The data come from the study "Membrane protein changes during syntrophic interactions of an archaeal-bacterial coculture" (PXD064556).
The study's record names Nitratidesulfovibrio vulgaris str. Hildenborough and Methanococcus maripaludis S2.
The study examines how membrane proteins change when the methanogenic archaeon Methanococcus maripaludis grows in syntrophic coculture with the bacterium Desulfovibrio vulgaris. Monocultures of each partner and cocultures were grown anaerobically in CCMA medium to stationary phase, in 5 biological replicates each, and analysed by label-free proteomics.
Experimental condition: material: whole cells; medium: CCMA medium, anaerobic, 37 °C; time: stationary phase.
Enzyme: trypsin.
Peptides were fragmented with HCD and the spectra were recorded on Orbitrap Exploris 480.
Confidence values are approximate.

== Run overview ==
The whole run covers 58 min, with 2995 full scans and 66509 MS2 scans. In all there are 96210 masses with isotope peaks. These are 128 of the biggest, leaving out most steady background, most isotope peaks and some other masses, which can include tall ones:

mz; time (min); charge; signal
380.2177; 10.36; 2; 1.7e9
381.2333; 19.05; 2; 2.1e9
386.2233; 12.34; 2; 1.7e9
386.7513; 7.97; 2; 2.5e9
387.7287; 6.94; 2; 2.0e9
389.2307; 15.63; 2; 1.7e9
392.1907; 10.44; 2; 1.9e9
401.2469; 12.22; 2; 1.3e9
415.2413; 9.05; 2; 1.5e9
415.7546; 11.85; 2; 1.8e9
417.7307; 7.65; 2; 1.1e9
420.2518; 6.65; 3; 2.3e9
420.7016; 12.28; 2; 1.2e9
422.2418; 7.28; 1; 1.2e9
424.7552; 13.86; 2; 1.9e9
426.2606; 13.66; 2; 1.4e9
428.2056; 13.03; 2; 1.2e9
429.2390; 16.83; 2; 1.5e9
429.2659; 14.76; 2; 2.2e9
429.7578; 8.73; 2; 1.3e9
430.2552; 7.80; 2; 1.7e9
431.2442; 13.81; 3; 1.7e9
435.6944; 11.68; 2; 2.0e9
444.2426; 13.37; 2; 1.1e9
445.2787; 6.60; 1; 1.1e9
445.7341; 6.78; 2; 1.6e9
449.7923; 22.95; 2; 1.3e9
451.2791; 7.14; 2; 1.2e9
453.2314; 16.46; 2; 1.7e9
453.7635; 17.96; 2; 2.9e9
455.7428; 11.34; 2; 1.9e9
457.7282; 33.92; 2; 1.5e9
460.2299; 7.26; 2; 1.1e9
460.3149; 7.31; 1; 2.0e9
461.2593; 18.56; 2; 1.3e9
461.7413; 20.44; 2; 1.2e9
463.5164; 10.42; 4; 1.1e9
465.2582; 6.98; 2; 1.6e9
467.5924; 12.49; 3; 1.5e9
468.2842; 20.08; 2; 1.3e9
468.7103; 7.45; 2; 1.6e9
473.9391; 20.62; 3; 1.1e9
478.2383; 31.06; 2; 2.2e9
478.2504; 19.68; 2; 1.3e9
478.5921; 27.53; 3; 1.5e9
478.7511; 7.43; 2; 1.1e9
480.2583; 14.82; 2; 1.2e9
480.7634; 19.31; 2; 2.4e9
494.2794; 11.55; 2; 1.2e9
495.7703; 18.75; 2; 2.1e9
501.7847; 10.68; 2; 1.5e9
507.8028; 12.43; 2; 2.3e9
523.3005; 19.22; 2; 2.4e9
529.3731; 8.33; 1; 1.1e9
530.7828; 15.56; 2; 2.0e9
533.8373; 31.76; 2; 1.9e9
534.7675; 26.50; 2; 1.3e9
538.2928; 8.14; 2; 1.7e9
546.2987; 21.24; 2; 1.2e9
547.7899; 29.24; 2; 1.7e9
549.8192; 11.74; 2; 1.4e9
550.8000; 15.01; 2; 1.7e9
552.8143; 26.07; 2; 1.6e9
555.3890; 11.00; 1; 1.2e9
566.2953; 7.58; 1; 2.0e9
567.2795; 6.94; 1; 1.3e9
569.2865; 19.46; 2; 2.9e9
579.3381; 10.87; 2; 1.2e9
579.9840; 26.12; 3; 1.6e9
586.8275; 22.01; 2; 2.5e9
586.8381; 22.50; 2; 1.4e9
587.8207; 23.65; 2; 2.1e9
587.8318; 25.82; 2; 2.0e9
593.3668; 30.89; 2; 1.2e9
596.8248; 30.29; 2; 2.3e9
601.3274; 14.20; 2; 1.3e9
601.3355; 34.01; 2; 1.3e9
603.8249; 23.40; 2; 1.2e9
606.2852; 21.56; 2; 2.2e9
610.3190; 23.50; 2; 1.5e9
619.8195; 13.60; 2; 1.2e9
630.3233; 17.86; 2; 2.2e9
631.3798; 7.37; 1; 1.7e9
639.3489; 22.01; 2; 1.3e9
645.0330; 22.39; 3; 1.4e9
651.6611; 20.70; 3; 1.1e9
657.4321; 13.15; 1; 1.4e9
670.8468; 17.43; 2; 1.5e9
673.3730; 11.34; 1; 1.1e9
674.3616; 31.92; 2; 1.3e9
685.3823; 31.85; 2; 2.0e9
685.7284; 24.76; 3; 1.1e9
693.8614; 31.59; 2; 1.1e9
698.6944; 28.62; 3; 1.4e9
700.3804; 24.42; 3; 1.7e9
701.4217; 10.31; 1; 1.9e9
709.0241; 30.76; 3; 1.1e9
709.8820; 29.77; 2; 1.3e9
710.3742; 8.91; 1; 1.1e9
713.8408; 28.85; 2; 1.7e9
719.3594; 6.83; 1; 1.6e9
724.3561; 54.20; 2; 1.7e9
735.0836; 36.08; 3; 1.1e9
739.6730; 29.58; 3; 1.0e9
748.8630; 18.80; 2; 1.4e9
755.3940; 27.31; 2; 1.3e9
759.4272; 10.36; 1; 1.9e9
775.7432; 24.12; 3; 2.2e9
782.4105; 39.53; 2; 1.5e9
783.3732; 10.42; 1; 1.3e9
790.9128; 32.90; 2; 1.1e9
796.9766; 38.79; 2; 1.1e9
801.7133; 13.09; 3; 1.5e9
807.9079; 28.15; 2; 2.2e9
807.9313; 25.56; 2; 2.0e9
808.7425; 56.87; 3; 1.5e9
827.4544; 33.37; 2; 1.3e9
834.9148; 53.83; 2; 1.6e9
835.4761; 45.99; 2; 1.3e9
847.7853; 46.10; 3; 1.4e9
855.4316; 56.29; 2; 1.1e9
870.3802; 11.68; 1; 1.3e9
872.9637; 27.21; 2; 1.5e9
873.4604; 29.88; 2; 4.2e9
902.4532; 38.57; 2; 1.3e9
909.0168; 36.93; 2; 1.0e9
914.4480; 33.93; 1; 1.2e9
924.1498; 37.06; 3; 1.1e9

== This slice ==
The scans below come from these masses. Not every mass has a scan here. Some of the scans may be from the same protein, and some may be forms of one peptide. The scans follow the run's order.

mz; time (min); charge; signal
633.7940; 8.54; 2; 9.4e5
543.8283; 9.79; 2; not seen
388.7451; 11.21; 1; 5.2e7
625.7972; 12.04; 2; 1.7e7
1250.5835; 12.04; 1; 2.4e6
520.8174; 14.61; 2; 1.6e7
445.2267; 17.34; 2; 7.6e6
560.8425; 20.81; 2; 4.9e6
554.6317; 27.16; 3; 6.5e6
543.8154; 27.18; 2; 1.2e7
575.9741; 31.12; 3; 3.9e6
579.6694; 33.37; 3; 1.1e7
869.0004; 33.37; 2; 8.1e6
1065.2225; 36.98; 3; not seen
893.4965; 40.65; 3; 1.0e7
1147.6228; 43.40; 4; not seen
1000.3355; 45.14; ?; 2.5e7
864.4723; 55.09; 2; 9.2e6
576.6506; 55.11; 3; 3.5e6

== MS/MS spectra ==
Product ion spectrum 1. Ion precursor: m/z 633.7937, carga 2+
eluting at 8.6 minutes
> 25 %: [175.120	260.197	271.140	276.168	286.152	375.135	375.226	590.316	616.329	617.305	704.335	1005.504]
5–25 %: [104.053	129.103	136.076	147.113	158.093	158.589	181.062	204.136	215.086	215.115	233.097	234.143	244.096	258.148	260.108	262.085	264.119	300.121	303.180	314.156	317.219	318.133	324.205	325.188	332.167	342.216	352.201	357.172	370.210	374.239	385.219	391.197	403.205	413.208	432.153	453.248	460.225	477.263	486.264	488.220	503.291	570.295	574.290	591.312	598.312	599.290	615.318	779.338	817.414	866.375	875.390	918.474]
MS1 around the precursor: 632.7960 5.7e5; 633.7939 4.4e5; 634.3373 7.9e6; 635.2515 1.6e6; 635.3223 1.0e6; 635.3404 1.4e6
Sequence: NM(ox)STLSGGEAQR, probability 99%
From: UvrABC system protein A (uvrA, Q72AK5, Nitratidesulfovibrio vulgaris)
Identified fragments: 104.053 [imm(M)], 158.093 [y1-17], 175.120 [y1], 244.096 [internal GGE], 258.148 [internal LSG], 262.085 [b2], 286.152 [y2-17], 303.180 [y2], 432.153 [b4-18], 599.290 [y6-18], 617.305 [y6], 704.335 [y7], 817.414 [y8], 918.474 [y9], 1005.504 [y10]

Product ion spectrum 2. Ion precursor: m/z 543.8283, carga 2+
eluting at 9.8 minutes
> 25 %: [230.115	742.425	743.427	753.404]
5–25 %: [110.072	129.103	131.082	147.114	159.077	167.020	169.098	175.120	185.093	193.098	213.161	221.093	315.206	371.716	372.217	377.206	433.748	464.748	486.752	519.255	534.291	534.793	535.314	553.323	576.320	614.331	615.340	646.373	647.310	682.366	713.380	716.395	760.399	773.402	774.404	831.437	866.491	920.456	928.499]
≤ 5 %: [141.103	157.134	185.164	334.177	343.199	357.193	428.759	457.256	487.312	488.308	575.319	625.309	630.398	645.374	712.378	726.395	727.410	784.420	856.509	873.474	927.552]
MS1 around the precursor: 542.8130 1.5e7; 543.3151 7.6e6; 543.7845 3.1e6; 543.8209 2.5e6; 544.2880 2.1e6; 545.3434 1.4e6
Sequence: unknown

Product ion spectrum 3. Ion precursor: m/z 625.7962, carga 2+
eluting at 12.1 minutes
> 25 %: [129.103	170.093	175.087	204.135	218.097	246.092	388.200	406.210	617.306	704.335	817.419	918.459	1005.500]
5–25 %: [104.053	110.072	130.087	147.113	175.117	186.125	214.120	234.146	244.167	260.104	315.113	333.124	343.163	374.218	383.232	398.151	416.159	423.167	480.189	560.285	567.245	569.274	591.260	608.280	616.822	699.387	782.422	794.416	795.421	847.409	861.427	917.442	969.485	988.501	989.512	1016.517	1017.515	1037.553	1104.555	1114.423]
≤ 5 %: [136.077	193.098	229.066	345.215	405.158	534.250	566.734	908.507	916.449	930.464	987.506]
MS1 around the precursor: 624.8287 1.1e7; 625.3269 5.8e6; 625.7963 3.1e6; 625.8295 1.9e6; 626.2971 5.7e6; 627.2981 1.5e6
Relative to scan 1, the neutral mass is about 15.99 Da lighter. Shared peaks include that scan's y1, y6, y7, y8, y9 and y10. Moved by the same mass: scan 1's b2 to 246.092.
Sequence: NMSTLSGGEAQR, probability 99%
From: UvrABC system protein A (uvrA, Q72AK5, Nitratidesulfovibrio vulgaris)
Identified fragments: 104.053 [imm(M)], 175.117 [y1], 218.097 [a2], 229.066 [b2-17], 246.092 [b2], 315.113 [b3-18], 333.124 [b3], 374.218 [y3], 416.159 [b4-18], 560.285 [y5], 617.306 [y6], 704.335 [y7], 817.419 [y8], 918.459 [y9], 1005.500 [y10]

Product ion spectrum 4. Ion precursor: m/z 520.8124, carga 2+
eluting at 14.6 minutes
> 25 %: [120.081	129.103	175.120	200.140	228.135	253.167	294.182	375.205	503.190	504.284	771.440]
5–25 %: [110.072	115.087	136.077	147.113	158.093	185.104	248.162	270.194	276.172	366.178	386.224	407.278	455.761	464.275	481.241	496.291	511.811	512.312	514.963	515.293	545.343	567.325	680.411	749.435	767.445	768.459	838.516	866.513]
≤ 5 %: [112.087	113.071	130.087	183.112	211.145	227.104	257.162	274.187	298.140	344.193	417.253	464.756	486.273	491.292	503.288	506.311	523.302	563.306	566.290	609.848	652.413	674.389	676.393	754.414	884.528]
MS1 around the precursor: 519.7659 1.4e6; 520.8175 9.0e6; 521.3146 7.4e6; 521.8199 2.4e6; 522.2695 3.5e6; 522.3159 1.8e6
Sequence: LRPEALSVR, probability 90%
From: UvrABC system protein A (uvrA, Q72AK5, Nitratidesulfovibrio vulgaris)
Identified fragments: 112.087 [imm(R-17)], 158.093 [y1-17], 175.120 [y1], 227.104 [internal PE], 253.167 [b2-17], 257.162 [y2-17], 270.194 [b2], 274.187 [y2], 298.140 [internal PEA], 344.193 [y3-17], 386.224 [y7^2+], 455.761 [y8-17^2+], 464.275 [y8^2+], 496.291 [b4], 511.811 [precursor-18^2+], 545.343 [y5], 567.325 [b5], 652.413 [a6], 674.389 [y6], 680.411 [b6], 749.435 [b7-18], 754.414 [y7-17], 767.445 [b7], 771.440 [y7], 838.516 [a8], 866.513 [b8]

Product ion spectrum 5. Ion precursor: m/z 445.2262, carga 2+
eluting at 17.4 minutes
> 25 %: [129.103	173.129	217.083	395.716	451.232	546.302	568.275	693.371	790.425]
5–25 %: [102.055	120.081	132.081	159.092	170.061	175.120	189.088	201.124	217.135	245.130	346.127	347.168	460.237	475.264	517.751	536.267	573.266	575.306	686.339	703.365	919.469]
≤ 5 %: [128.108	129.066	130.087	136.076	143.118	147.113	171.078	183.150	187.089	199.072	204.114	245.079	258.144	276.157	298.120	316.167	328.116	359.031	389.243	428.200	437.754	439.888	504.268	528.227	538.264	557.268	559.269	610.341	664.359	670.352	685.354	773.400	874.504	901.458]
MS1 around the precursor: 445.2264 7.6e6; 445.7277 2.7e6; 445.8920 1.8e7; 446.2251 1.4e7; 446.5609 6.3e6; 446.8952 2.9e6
Sequence: WQADLEK, probability 90%
From: UvrABC system protein A (uvrA, Q72AK5, Nitratidesulfovibrio vulgaris)
Identified fragments: 102.055 [imm(E)], 129.103 [y1-18], 130.087 [y1-17], 147.113 [y1], 159.092 [imm(W)], 258.144 [y2-18], 276.157 [y2], 298.120 [b2-17], 389.243 [y3], 504.268 [y4], 575.306 [y5], 685.354 [y6-18], 686.339 [y6-17], 703.365 [y6]
Likely also present: SLTDEPFAKGDR [z=3] - 175.120 [y1], 201.124 [b2], 347.168 [y3], 475.264 [y4], 546.302 [y5], 693.371 [y6], 790.425 [y7], 919.469 [y8]

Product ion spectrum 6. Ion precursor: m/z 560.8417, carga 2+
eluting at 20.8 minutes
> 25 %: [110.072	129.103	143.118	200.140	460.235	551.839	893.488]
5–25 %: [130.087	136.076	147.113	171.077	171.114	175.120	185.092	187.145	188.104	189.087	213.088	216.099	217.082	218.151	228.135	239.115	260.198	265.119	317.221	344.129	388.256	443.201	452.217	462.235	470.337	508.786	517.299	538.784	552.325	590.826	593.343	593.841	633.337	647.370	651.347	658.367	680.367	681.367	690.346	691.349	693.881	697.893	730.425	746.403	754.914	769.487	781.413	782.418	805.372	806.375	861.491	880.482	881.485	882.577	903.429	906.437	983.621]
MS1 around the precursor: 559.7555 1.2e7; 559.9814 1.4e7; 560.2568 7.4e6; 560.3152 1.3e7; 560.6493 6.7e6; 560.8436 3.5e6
Sequence: HTLVAEPLLK, probability 99%
From: UvrABC system protein A (uvrA, Q72AK5, Nitratidesulfovibrio vulgaris)
Identified fragments: 110.072 [imm(H)], 129.103 [y1-18], 130.087 [y1-17], 147.113 [y1], 239.115 [b2], 260.198 [y2], 470.337 [y4], 551.839 [precursor-18^2+], 552.325 [precursor-17^2+], 633.337 [b6-18], 651.347 [b6], 769.487 [y7], 861.491 [b8], 882.577 [y8], 983.621 [y9]
Likely also present: GLNTLNGKVTYEAVAK [z=3] - 171.114 [b2], 218.151 [y2], 317.221 [y3], 388.256 [y4], 517.299 [y5], 680.367 [y6], 781.413 [y7], 880.482 [y8]

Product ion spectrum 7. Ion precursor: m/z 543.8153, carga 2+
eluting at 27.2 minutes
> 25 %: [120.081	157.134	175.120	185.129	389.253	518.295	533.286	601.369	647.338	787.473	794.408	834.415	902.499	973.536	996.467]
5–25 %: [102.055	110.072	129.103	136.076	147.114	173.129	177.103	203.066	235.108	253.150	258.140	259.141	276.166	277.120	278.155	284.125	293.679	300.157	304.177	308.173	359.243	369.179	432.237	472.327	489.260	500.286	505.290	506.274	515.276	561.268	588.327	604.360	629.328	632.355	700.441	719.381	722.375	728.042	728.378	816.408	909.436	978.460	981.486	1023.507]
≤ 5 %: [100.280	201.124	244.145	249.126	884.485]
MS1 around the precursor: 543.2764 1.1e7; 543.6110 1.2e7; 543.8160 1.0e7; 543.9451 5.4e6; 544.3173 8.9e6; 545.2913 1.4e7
Sequence: LADSVELALR, probability 99%
From: UvrABC system protein A (uvrA, Q72AK5, Nitratidesulfovibrio vulgaris)
Identified fragments: 102.055 [imm(E)], 157.134 [a2], 175.120 [y1], 185.129 [b2], 300.157 [b3], 359.243 [y3], 369.179 [b4-18], 472.327 [y4], 601.369 [y5], 700.441 [y6], 787.473 [y7], 884.485 [y8-18], 902.499 [y8], 973.536 [y9]
Likely also present: RFQTVSDFEEITR [z=3] - 276.166 [y2], 304.177 [b2], 389.253 [y3], 432.237 [b3], 518.295 [y4], 533.286 [b4], 632.355 [b5], 647.338 [y5], 794.408 [y6], 834.415 [b7], 909.436 [y7], 981.486 [b8], 996.467 [y8]

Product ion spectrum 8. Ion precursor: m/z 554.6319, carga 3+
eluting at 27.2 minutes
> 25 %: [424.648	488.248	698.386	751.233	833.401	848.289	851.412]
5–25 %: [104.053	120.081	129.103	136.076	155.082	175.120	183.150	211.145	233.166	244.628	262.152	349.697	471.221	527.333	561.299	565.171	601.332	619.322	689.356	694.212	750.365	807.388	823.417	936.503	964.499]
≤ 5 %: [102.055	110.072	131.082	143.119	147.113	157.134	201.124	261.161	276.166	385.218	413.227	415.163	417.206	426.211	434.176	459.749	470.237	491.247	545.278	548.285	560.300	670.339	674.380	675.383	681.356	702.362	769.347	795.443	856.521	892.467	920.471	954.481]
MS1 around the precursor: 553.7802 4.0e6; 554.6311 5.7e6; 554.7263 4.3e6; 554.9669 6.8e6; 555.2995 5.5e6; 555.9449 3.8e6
Sequence: YLRGEMTIPLPESR, probability 99%
From: UvrABC system protein A (uvrA, Q72AK5, Nitratidesulfovibrio vulgaris)
Identified fragments: 102.055 [imm(E)], 104.053 [imm(M)], 136.076 [imm(Y)], 175.120 [y1], 183.150 [internal IP-28], 211.145 [internal IP], 244.628 [y4^2+], 262.152 [y2], 349.697 [y6^2+], 417.206 [b7-18^2+], 426.211 [b7^2+], 470.237 [y4-18], 471.221 [y4-17], 488.248 [y4], 601.332 [y5], 619.322 [b5], 681.356 [y6-17], 698.386 [y6], 750.365 [b6], 823.417 [a7], 833.401 [b7-18], 851.412 [b7], 936.503 [a8], 964.499 [b8]

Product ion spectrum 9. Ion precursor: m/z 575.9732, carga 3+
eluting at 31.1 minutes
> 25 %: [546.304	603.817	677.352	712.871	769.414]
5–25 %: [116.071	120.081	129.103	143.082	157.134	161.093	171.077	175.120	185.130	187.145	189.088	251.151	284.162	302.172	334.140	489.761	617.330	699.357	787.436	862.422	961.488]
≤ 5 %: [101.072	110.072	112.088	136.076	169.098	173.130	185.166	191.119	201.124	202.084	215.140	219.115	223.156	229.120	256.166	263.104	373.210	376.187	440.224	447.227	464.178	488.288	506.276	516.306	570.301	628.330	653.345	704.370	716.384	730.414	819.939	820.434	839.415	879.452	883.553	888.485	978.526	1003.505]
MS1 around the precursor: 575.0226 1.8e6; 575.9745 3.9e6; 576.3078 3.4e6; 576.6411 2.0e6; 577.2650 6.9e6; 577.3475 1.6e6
Sequence: STLAFDIVYAEGQRR, probability 99%
From: UvrABC system protein A (uvrA, Q72AK5, Nitratidesulfovibrio vulgaris)
Identified fragments: 101.072 [imm(Q)], 112.088 [imm(R-17)], 120.081 [imm(F)], 136.076 [imm(Y)], 157.134 [internal LA-28], 161.093 [a2], 171.077 [b2-18], 175.120 [y1], 185.130 [internal LA], 187.145 [internal TL-28], 189.088 [b2], 191.119 [internal AF-28], 201.124 [internal DI-28], 215.140 [internal TL], 219.115 [internal AF], 229.120 [internal DI], 263.104 [internal FD], 284.162 [b3-18], 302.172 [b3], 334.140 [internal AFD], 373.210 [b4], 376.187 [internal FDI], 440.224 [y7^2+], 447.227 [internal LAFD], 489.761 [y8^2+], 516.306 [y4], 546.304 [y9^2+], 570.301 [precursor-17^3+], 603.817 [y10^2+], 677.352 [y11^2+], 699.357 [y6-17], 712.871 [y12^2+], 716.384 [y6], 769.414 [y13^2+], 819.939 [y14^2+], 820.434 [y14^2+ 13C], 862.422 [y7-17], 879.452 [y7], 961.488 [y8-17]

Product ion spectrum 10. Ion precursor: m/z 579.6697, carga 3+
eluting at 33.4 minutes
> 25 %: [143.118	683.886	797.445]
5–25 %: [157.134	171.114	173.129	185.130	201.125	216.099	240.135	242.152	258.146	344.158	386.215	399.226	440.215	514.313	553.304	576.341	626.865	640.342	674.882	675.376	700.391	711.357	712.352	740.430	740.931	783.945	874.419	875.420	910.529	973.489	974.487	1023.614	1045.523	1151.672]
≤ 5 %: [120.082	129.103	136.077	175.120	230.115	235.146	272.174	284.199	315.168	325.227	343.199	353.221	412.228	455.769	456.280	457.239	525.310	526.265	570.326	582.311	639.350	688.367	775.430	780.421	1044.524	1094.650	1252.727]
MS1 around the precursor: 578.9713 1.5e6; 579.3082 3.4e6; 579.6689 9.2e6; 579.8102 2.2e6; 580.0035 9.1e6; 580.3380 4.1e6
Sequence: GLSLNTGALLPWKNPR, probability 99%
From: UvrABC system protein A (uvrA, Q72AK5, Nitratidesulfovibrio vulgaris)
Identified fragments: 143.118 [a2], 171.114 [b2], 173.129 [internal LS-28], 175.120 [y1], 201.125 [internal LS], 216.099 [internal NT], 230.115 [internal TGA], 240.135 [b3-18], 242.152 [internal GAL], 258.146 [b3], 272.174 [y2], 315.168 [internal SLN], 343.199 [internal TGAL], 344.158 [internal NTGA], 353.221 [b4-18], 386.215 [y3], 399.226 [y6^2+], 455.769 [y7^2+], 514.313 [y4], 576.341 [y10^2+], 626.865 [y11^2+], 674.882 [y12-18^2+], 675.376 [y12-17^2+], 683.886 [y12^2+], 700.391 [y5], 740.430 [y13^2+], 740.931 [y13^2+ 13C], 775.430 [y14-17^2+], 780.421 [y6-17], 783.945 [y14^2+], 797.445 [y6], 910.529 [y7], 1023.614 [y8], 1094.650 [y9], 1151.672 [y10], 1252.727 [y11]
Likely also present: IAVYEMLYR [z=2] - 185.130 [b2], 284.199 [b3], 582.311 [y4], 711.357 [y5], 874.419 [y6], 973.489 [y7], 1044.524 [y8]

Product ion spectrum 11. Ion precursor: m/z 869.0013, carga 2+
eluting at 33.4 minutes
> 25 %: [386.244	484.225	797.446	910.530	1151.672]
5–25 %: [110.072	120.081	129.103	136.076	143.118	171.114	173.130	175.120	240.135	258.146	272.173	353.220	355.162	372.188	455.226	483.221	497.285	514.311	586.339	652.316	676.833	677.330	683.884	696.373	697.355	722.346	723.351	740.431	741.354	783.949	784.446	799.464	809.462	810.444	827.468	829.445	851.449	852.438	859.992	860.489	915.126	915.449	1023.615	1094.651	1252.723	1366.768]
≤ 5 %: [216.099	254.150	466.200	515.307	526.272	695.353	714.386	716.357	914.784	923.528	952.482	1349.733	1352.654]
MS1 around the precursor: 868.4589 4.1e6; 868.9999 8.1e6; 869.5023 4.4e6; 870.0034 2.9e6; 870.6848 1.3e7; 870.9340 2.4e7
The same neutral mass as scan 10, in a different charge state and at about the same time. The peaks in common include that scan's y7, y8, y9, y10, y11, y12^2+, y13^2+ and y14^2+.
Sequence: GLSLNTGALLPWKNPR, probability 99%
From: UvrABC system protein A (uvrA, Q72AK5, Nitratidesulfovibrio vulgaris)
Identified fragments: 143.118 [a2], 171.114 [b2], 175.120 [y1], 216.099 [internal NT], 240.135 [b3-18], 258.146 [b3], 272.173 [y2], 353.220 [b4-18], 497.285 [y4-17], 514.311 [y4], 683.884 [y12^2+], 696.373 [b8-18], 697.355 [b8-17], 714.386 [b8], 740.431 [y13^2+], 783.949 [y14^2+], 784.446 [y14^2+ 13C], 797.446 [y6], 809.462 [b9-18], 810.444 [b9-17], 827.468 [b9], 859.992 [precursor-18^2+], 860.489 [precursor-17^2+], 910.530 [y7], 923.528 [b10-17], 1023.615 [y8], 1094.651 [y9], 1151.672 [y10], 1252.723 [y11], 1349.733 [y12-17], 1366.768 [y12]

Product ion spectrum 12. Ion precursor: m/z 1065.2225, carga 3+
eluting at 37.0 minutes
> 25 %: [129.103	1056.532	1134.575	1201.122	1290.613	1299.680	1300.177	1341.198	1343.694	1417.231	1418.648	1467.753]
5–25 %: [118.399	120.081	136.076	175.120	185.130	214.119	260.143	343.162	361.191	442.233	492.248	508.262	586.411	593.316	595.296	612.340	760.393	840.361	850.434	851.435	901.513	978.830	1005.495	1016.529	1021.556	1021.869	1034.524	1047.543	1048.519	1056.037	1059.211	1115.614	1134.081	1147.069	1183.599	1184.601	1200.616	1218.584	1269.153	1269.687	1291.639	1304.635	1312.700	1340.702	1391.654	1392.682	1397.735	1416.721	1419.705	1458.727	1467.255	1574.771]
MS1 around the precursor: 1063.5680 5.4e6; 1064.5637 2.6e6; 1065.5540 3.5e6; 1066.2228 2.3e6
Sequence: unknown

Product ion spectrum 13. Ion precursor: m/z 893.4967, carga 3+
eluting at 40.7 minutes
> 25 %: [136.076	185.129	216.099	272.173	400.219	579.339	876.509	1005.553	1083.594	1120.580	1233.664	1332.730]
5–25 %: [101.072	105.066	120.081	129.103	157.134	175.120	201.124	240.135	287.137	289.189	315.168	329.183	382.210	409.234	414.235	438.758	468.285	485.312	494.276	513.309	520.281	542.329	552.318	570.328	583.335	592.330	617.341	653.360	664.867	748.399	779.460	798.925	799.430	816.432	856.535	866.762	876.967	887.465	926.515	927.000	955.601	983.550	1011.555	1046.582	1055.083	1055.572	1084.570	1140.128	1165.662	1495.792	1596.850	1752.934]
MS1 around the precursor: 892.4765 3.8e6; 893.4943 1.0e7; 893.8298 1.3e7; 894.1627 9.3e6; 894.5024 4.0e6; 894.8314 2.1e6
Sequence: LASQLGSGLVGVTYVLDEPSIGLHPR, probability 99%
From: UvrABC system protein A (uvrA, Q72AK5, Nitratidesulfovibrio vulgaris)
Identified fragments: 101.072 [imm(Q)], 136.076 [imm(Y)], 157.134 [a2], 175.120 [y1], 185.129 [b2], 201.124 [internal VT], 216.099 [internal SQ], 272.173 [y2], 287.137 [internal ASQ], 315.168 [internal LGSG], 329.183 [internal SQL], 382.210 [b4-18], 400.219 [b4], 409.234 [y3], 438.758 [y8^2+], 468.285 [internal PSIGL], 485.312 [a5], 494.276 [y9-18^2+], 513.309 [b5], 542.329 [a6], 552.318 [b6-18], 570.328 [b6], 579.339 [y5], 617.341 [y11^2+], 748.399 [y13^2+], 779.460 [y7], 798.925 [y14^2+], 799.430 [y14^2+ 13C], 876.509 [y8], 876.967 [y16^2+], 983.550 [b11], 1005.553 [y9], 1011.555 [y19^2+], 1055.083 [y20^2+], 1083.594 [y21^2+], 1120.580 [y10], 1140.128 [y22^2+], 1165.662 [b13-18], 1233.664 [y11], 1332.730 [y12], 1495.792 [y13], 1596.850 [y14], 1752.934 [y16]

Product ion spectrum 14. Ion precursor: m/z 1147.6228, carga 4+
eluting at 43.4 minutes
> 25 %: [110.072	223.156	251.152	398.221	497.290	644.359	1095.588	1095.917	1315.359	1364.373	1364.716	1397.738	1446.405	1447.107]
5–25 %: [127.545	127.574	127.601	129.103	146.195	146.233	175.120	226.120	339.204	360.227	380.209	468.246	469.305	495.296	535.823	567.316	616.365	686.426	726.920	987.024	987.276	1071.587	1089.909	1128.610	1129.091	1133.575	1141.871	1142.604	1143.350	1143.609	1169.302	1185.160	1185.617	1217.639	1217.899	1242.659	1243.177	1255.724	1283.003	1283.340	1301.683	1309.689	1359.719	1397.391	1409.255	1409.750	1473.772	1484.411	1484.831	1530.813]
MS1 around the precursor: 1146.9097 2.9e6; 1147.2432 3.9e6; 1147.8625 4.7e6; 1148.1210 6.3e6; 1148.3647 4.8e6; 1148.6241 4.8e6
Sequence: unidentified

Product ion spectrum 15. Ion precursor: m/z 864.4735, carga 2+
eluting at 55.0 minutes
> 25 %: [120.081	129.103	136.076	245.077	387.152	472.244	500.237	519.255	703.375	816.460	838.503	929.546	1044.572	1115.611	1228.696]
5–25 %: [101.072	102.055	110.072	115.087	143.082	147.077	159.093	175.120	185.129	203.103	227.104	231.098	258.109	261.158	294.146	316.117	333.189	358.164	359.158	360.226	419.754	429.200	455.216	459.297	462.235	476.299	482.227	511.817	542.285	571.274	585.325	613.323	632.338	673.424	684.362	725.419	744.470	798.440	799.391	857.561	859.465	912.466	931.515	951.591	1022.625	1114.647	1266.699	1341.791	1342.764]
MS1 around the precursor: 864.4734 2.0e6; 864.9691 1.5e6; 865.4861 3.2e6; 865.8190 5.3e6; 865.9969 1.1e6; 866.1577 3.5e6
Sequence: AADEIIADILALGEGTR, probability 90%
From: UvrABC system protein A (uvrA, Q72AK5, Nitratidesulfovibrio vulgaris)
Identified fragments: 102.055 [imm(E)], 115.087 [a2], 143.082 [b2], 175.120 [y1], 185.129 [internal IA], 245.077 [internal DE], 258.109 [b3], 316.117 [internal ADE], 333.189 [y3], 358.164 [internal DEI], 359.158 [a4], 387.152 [b4], 429.200 [internal ADEI], 462.235 [y4], 472.244 [a5], 482.227 [b5-18], 500.237 [b5], 519.255 [y5], 585.325 [a6], 613.323 [b6], 632.338 [y6], 684.362 [b7], 703.375 [y7], 799.391 [b8], 816.460 [y8], 912.466 [b9], 929.546 [y9], 1044.572 [y10], 1115.611 [y11], 1228.696 [y12], 1266.699 [b13]

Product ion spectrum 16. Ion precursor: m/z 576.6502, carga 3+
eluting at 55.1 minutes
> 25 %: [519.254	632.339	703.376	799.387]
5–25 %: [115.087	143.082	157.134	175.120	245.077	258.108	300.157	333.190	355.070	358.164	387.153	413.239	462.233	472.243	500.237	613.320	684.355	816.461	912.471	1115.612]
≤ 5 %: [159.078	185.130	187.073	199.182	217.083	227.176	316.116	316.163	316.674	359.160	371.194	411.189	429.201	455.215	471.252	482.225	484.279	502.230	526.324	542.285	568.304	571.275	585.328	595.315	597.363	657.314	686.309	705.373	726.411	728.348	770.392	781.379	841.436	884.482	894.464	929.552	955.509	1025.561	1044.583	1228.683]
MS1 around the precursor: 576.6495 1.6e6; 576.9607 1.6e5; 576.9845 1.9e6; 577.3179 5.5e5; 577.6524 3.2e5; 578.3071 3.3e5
The same neutral mass as scan 15, in a different charge state and at about the same time. Shared peaks include that scan's y4, y5, y6, y7, y8, y9, y10 and y11.
Sequence: AADEIIADILALGEGTR, probability 99%
From: UvrABC system protein A (uvrA, Q72AK5, Nitratidesulfovibrio vulgaris)
Identified fragments: 115.087 [a2], 143.082 [b2], 157.134 [internal IA-28], 159.078 [internal GT], 175.120 [y1], 185.130 [internal IA], 187.073 [internal AD], 199.182 [internal II-28], 217.083 [internal DE-28], 227.176 [internal II], 245.077 [internal DE], 258.108 [b3], 300.157 [internal IAD], 316.116 [internal ADE], 316.163 [y3-17], 316.674 [y6^2+], 333.190 [y3], 358.164 [internal DEI], 359.160 [a4], 371.194 [internal ALGE], 387.153 [b4], 413.239 [internal IIAD], 429.201 [internal ADEI], 462.233 [y4], 472.243 [a5], 482.225 [b5-18], 500.237 [b5], 502.230 [y5-17], 519.254 [y5], 585.328 [a6], 595.315 [b6-18], 613.320 [b6], 632.339 [y6], 684.355 [b7], 703.376 [y7], 781.379 [b8-18], 799.387 [b8], 816.461 [y8], 884.482 [a9], 894.464 [b9-18], 912.471 [b9], 929.552 [y9], 1025.561 [b10], 1044.583 [y10], 1115.612 [y11]

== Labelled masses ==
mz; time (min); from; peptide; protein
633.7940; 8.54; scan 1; NM(ox)STLSGGEAQR; uvrA
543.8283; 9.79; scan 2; no label; -
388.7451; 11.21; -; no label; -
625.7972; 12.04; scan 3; NMSTLSGGEAQR; uvrA
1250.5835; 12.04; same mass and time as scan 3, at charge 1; NMSTLSGGEAQR; uvrA
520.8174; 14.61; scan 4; LRPEALSVR; uvrA
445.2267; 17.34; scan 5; WQADLEK; uvrA
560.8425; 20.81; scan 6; HTLVAEPLLK; uvrA
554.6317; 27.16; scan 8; YLRGEMTIPLPESR; uvrA
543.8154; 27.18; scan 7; LADSVELALR; uvrA
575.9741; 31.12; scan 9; STLAFDIVYAEGQRR; uvrA
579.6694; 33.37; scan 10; GLSLNTGALLPWKNPR; uvrA
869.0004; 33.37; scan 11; GLSLNTGALLPWKNPR; uvrA
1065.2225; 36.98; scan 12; no label; -
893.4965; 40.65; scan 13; LASQLGSGLVGVTYVLDEPSIGLHPR; uvrA
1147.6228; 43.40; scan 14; no label; -
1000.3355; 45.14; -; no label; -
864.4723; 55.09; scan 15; AADEIIADILALGEGTR; uvrA
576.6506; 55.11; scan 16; AADEIIADILALGEGTR; uvrA

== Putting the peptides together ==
- Scans 1, 3, 4, 5, 6, 7, 8, 9, 10, 11, 13, 15 and 16: 10 peptides of UvrABC system protein A (uvrA, Q72AK5, Nitratidesulfovibrio vulgaris). These scans cover residues 40-54, 133-149, 219-228, 298-313, 318-324, 427-435, 465-474, 496-507, 510-535 and 604-617 of its 956 residues.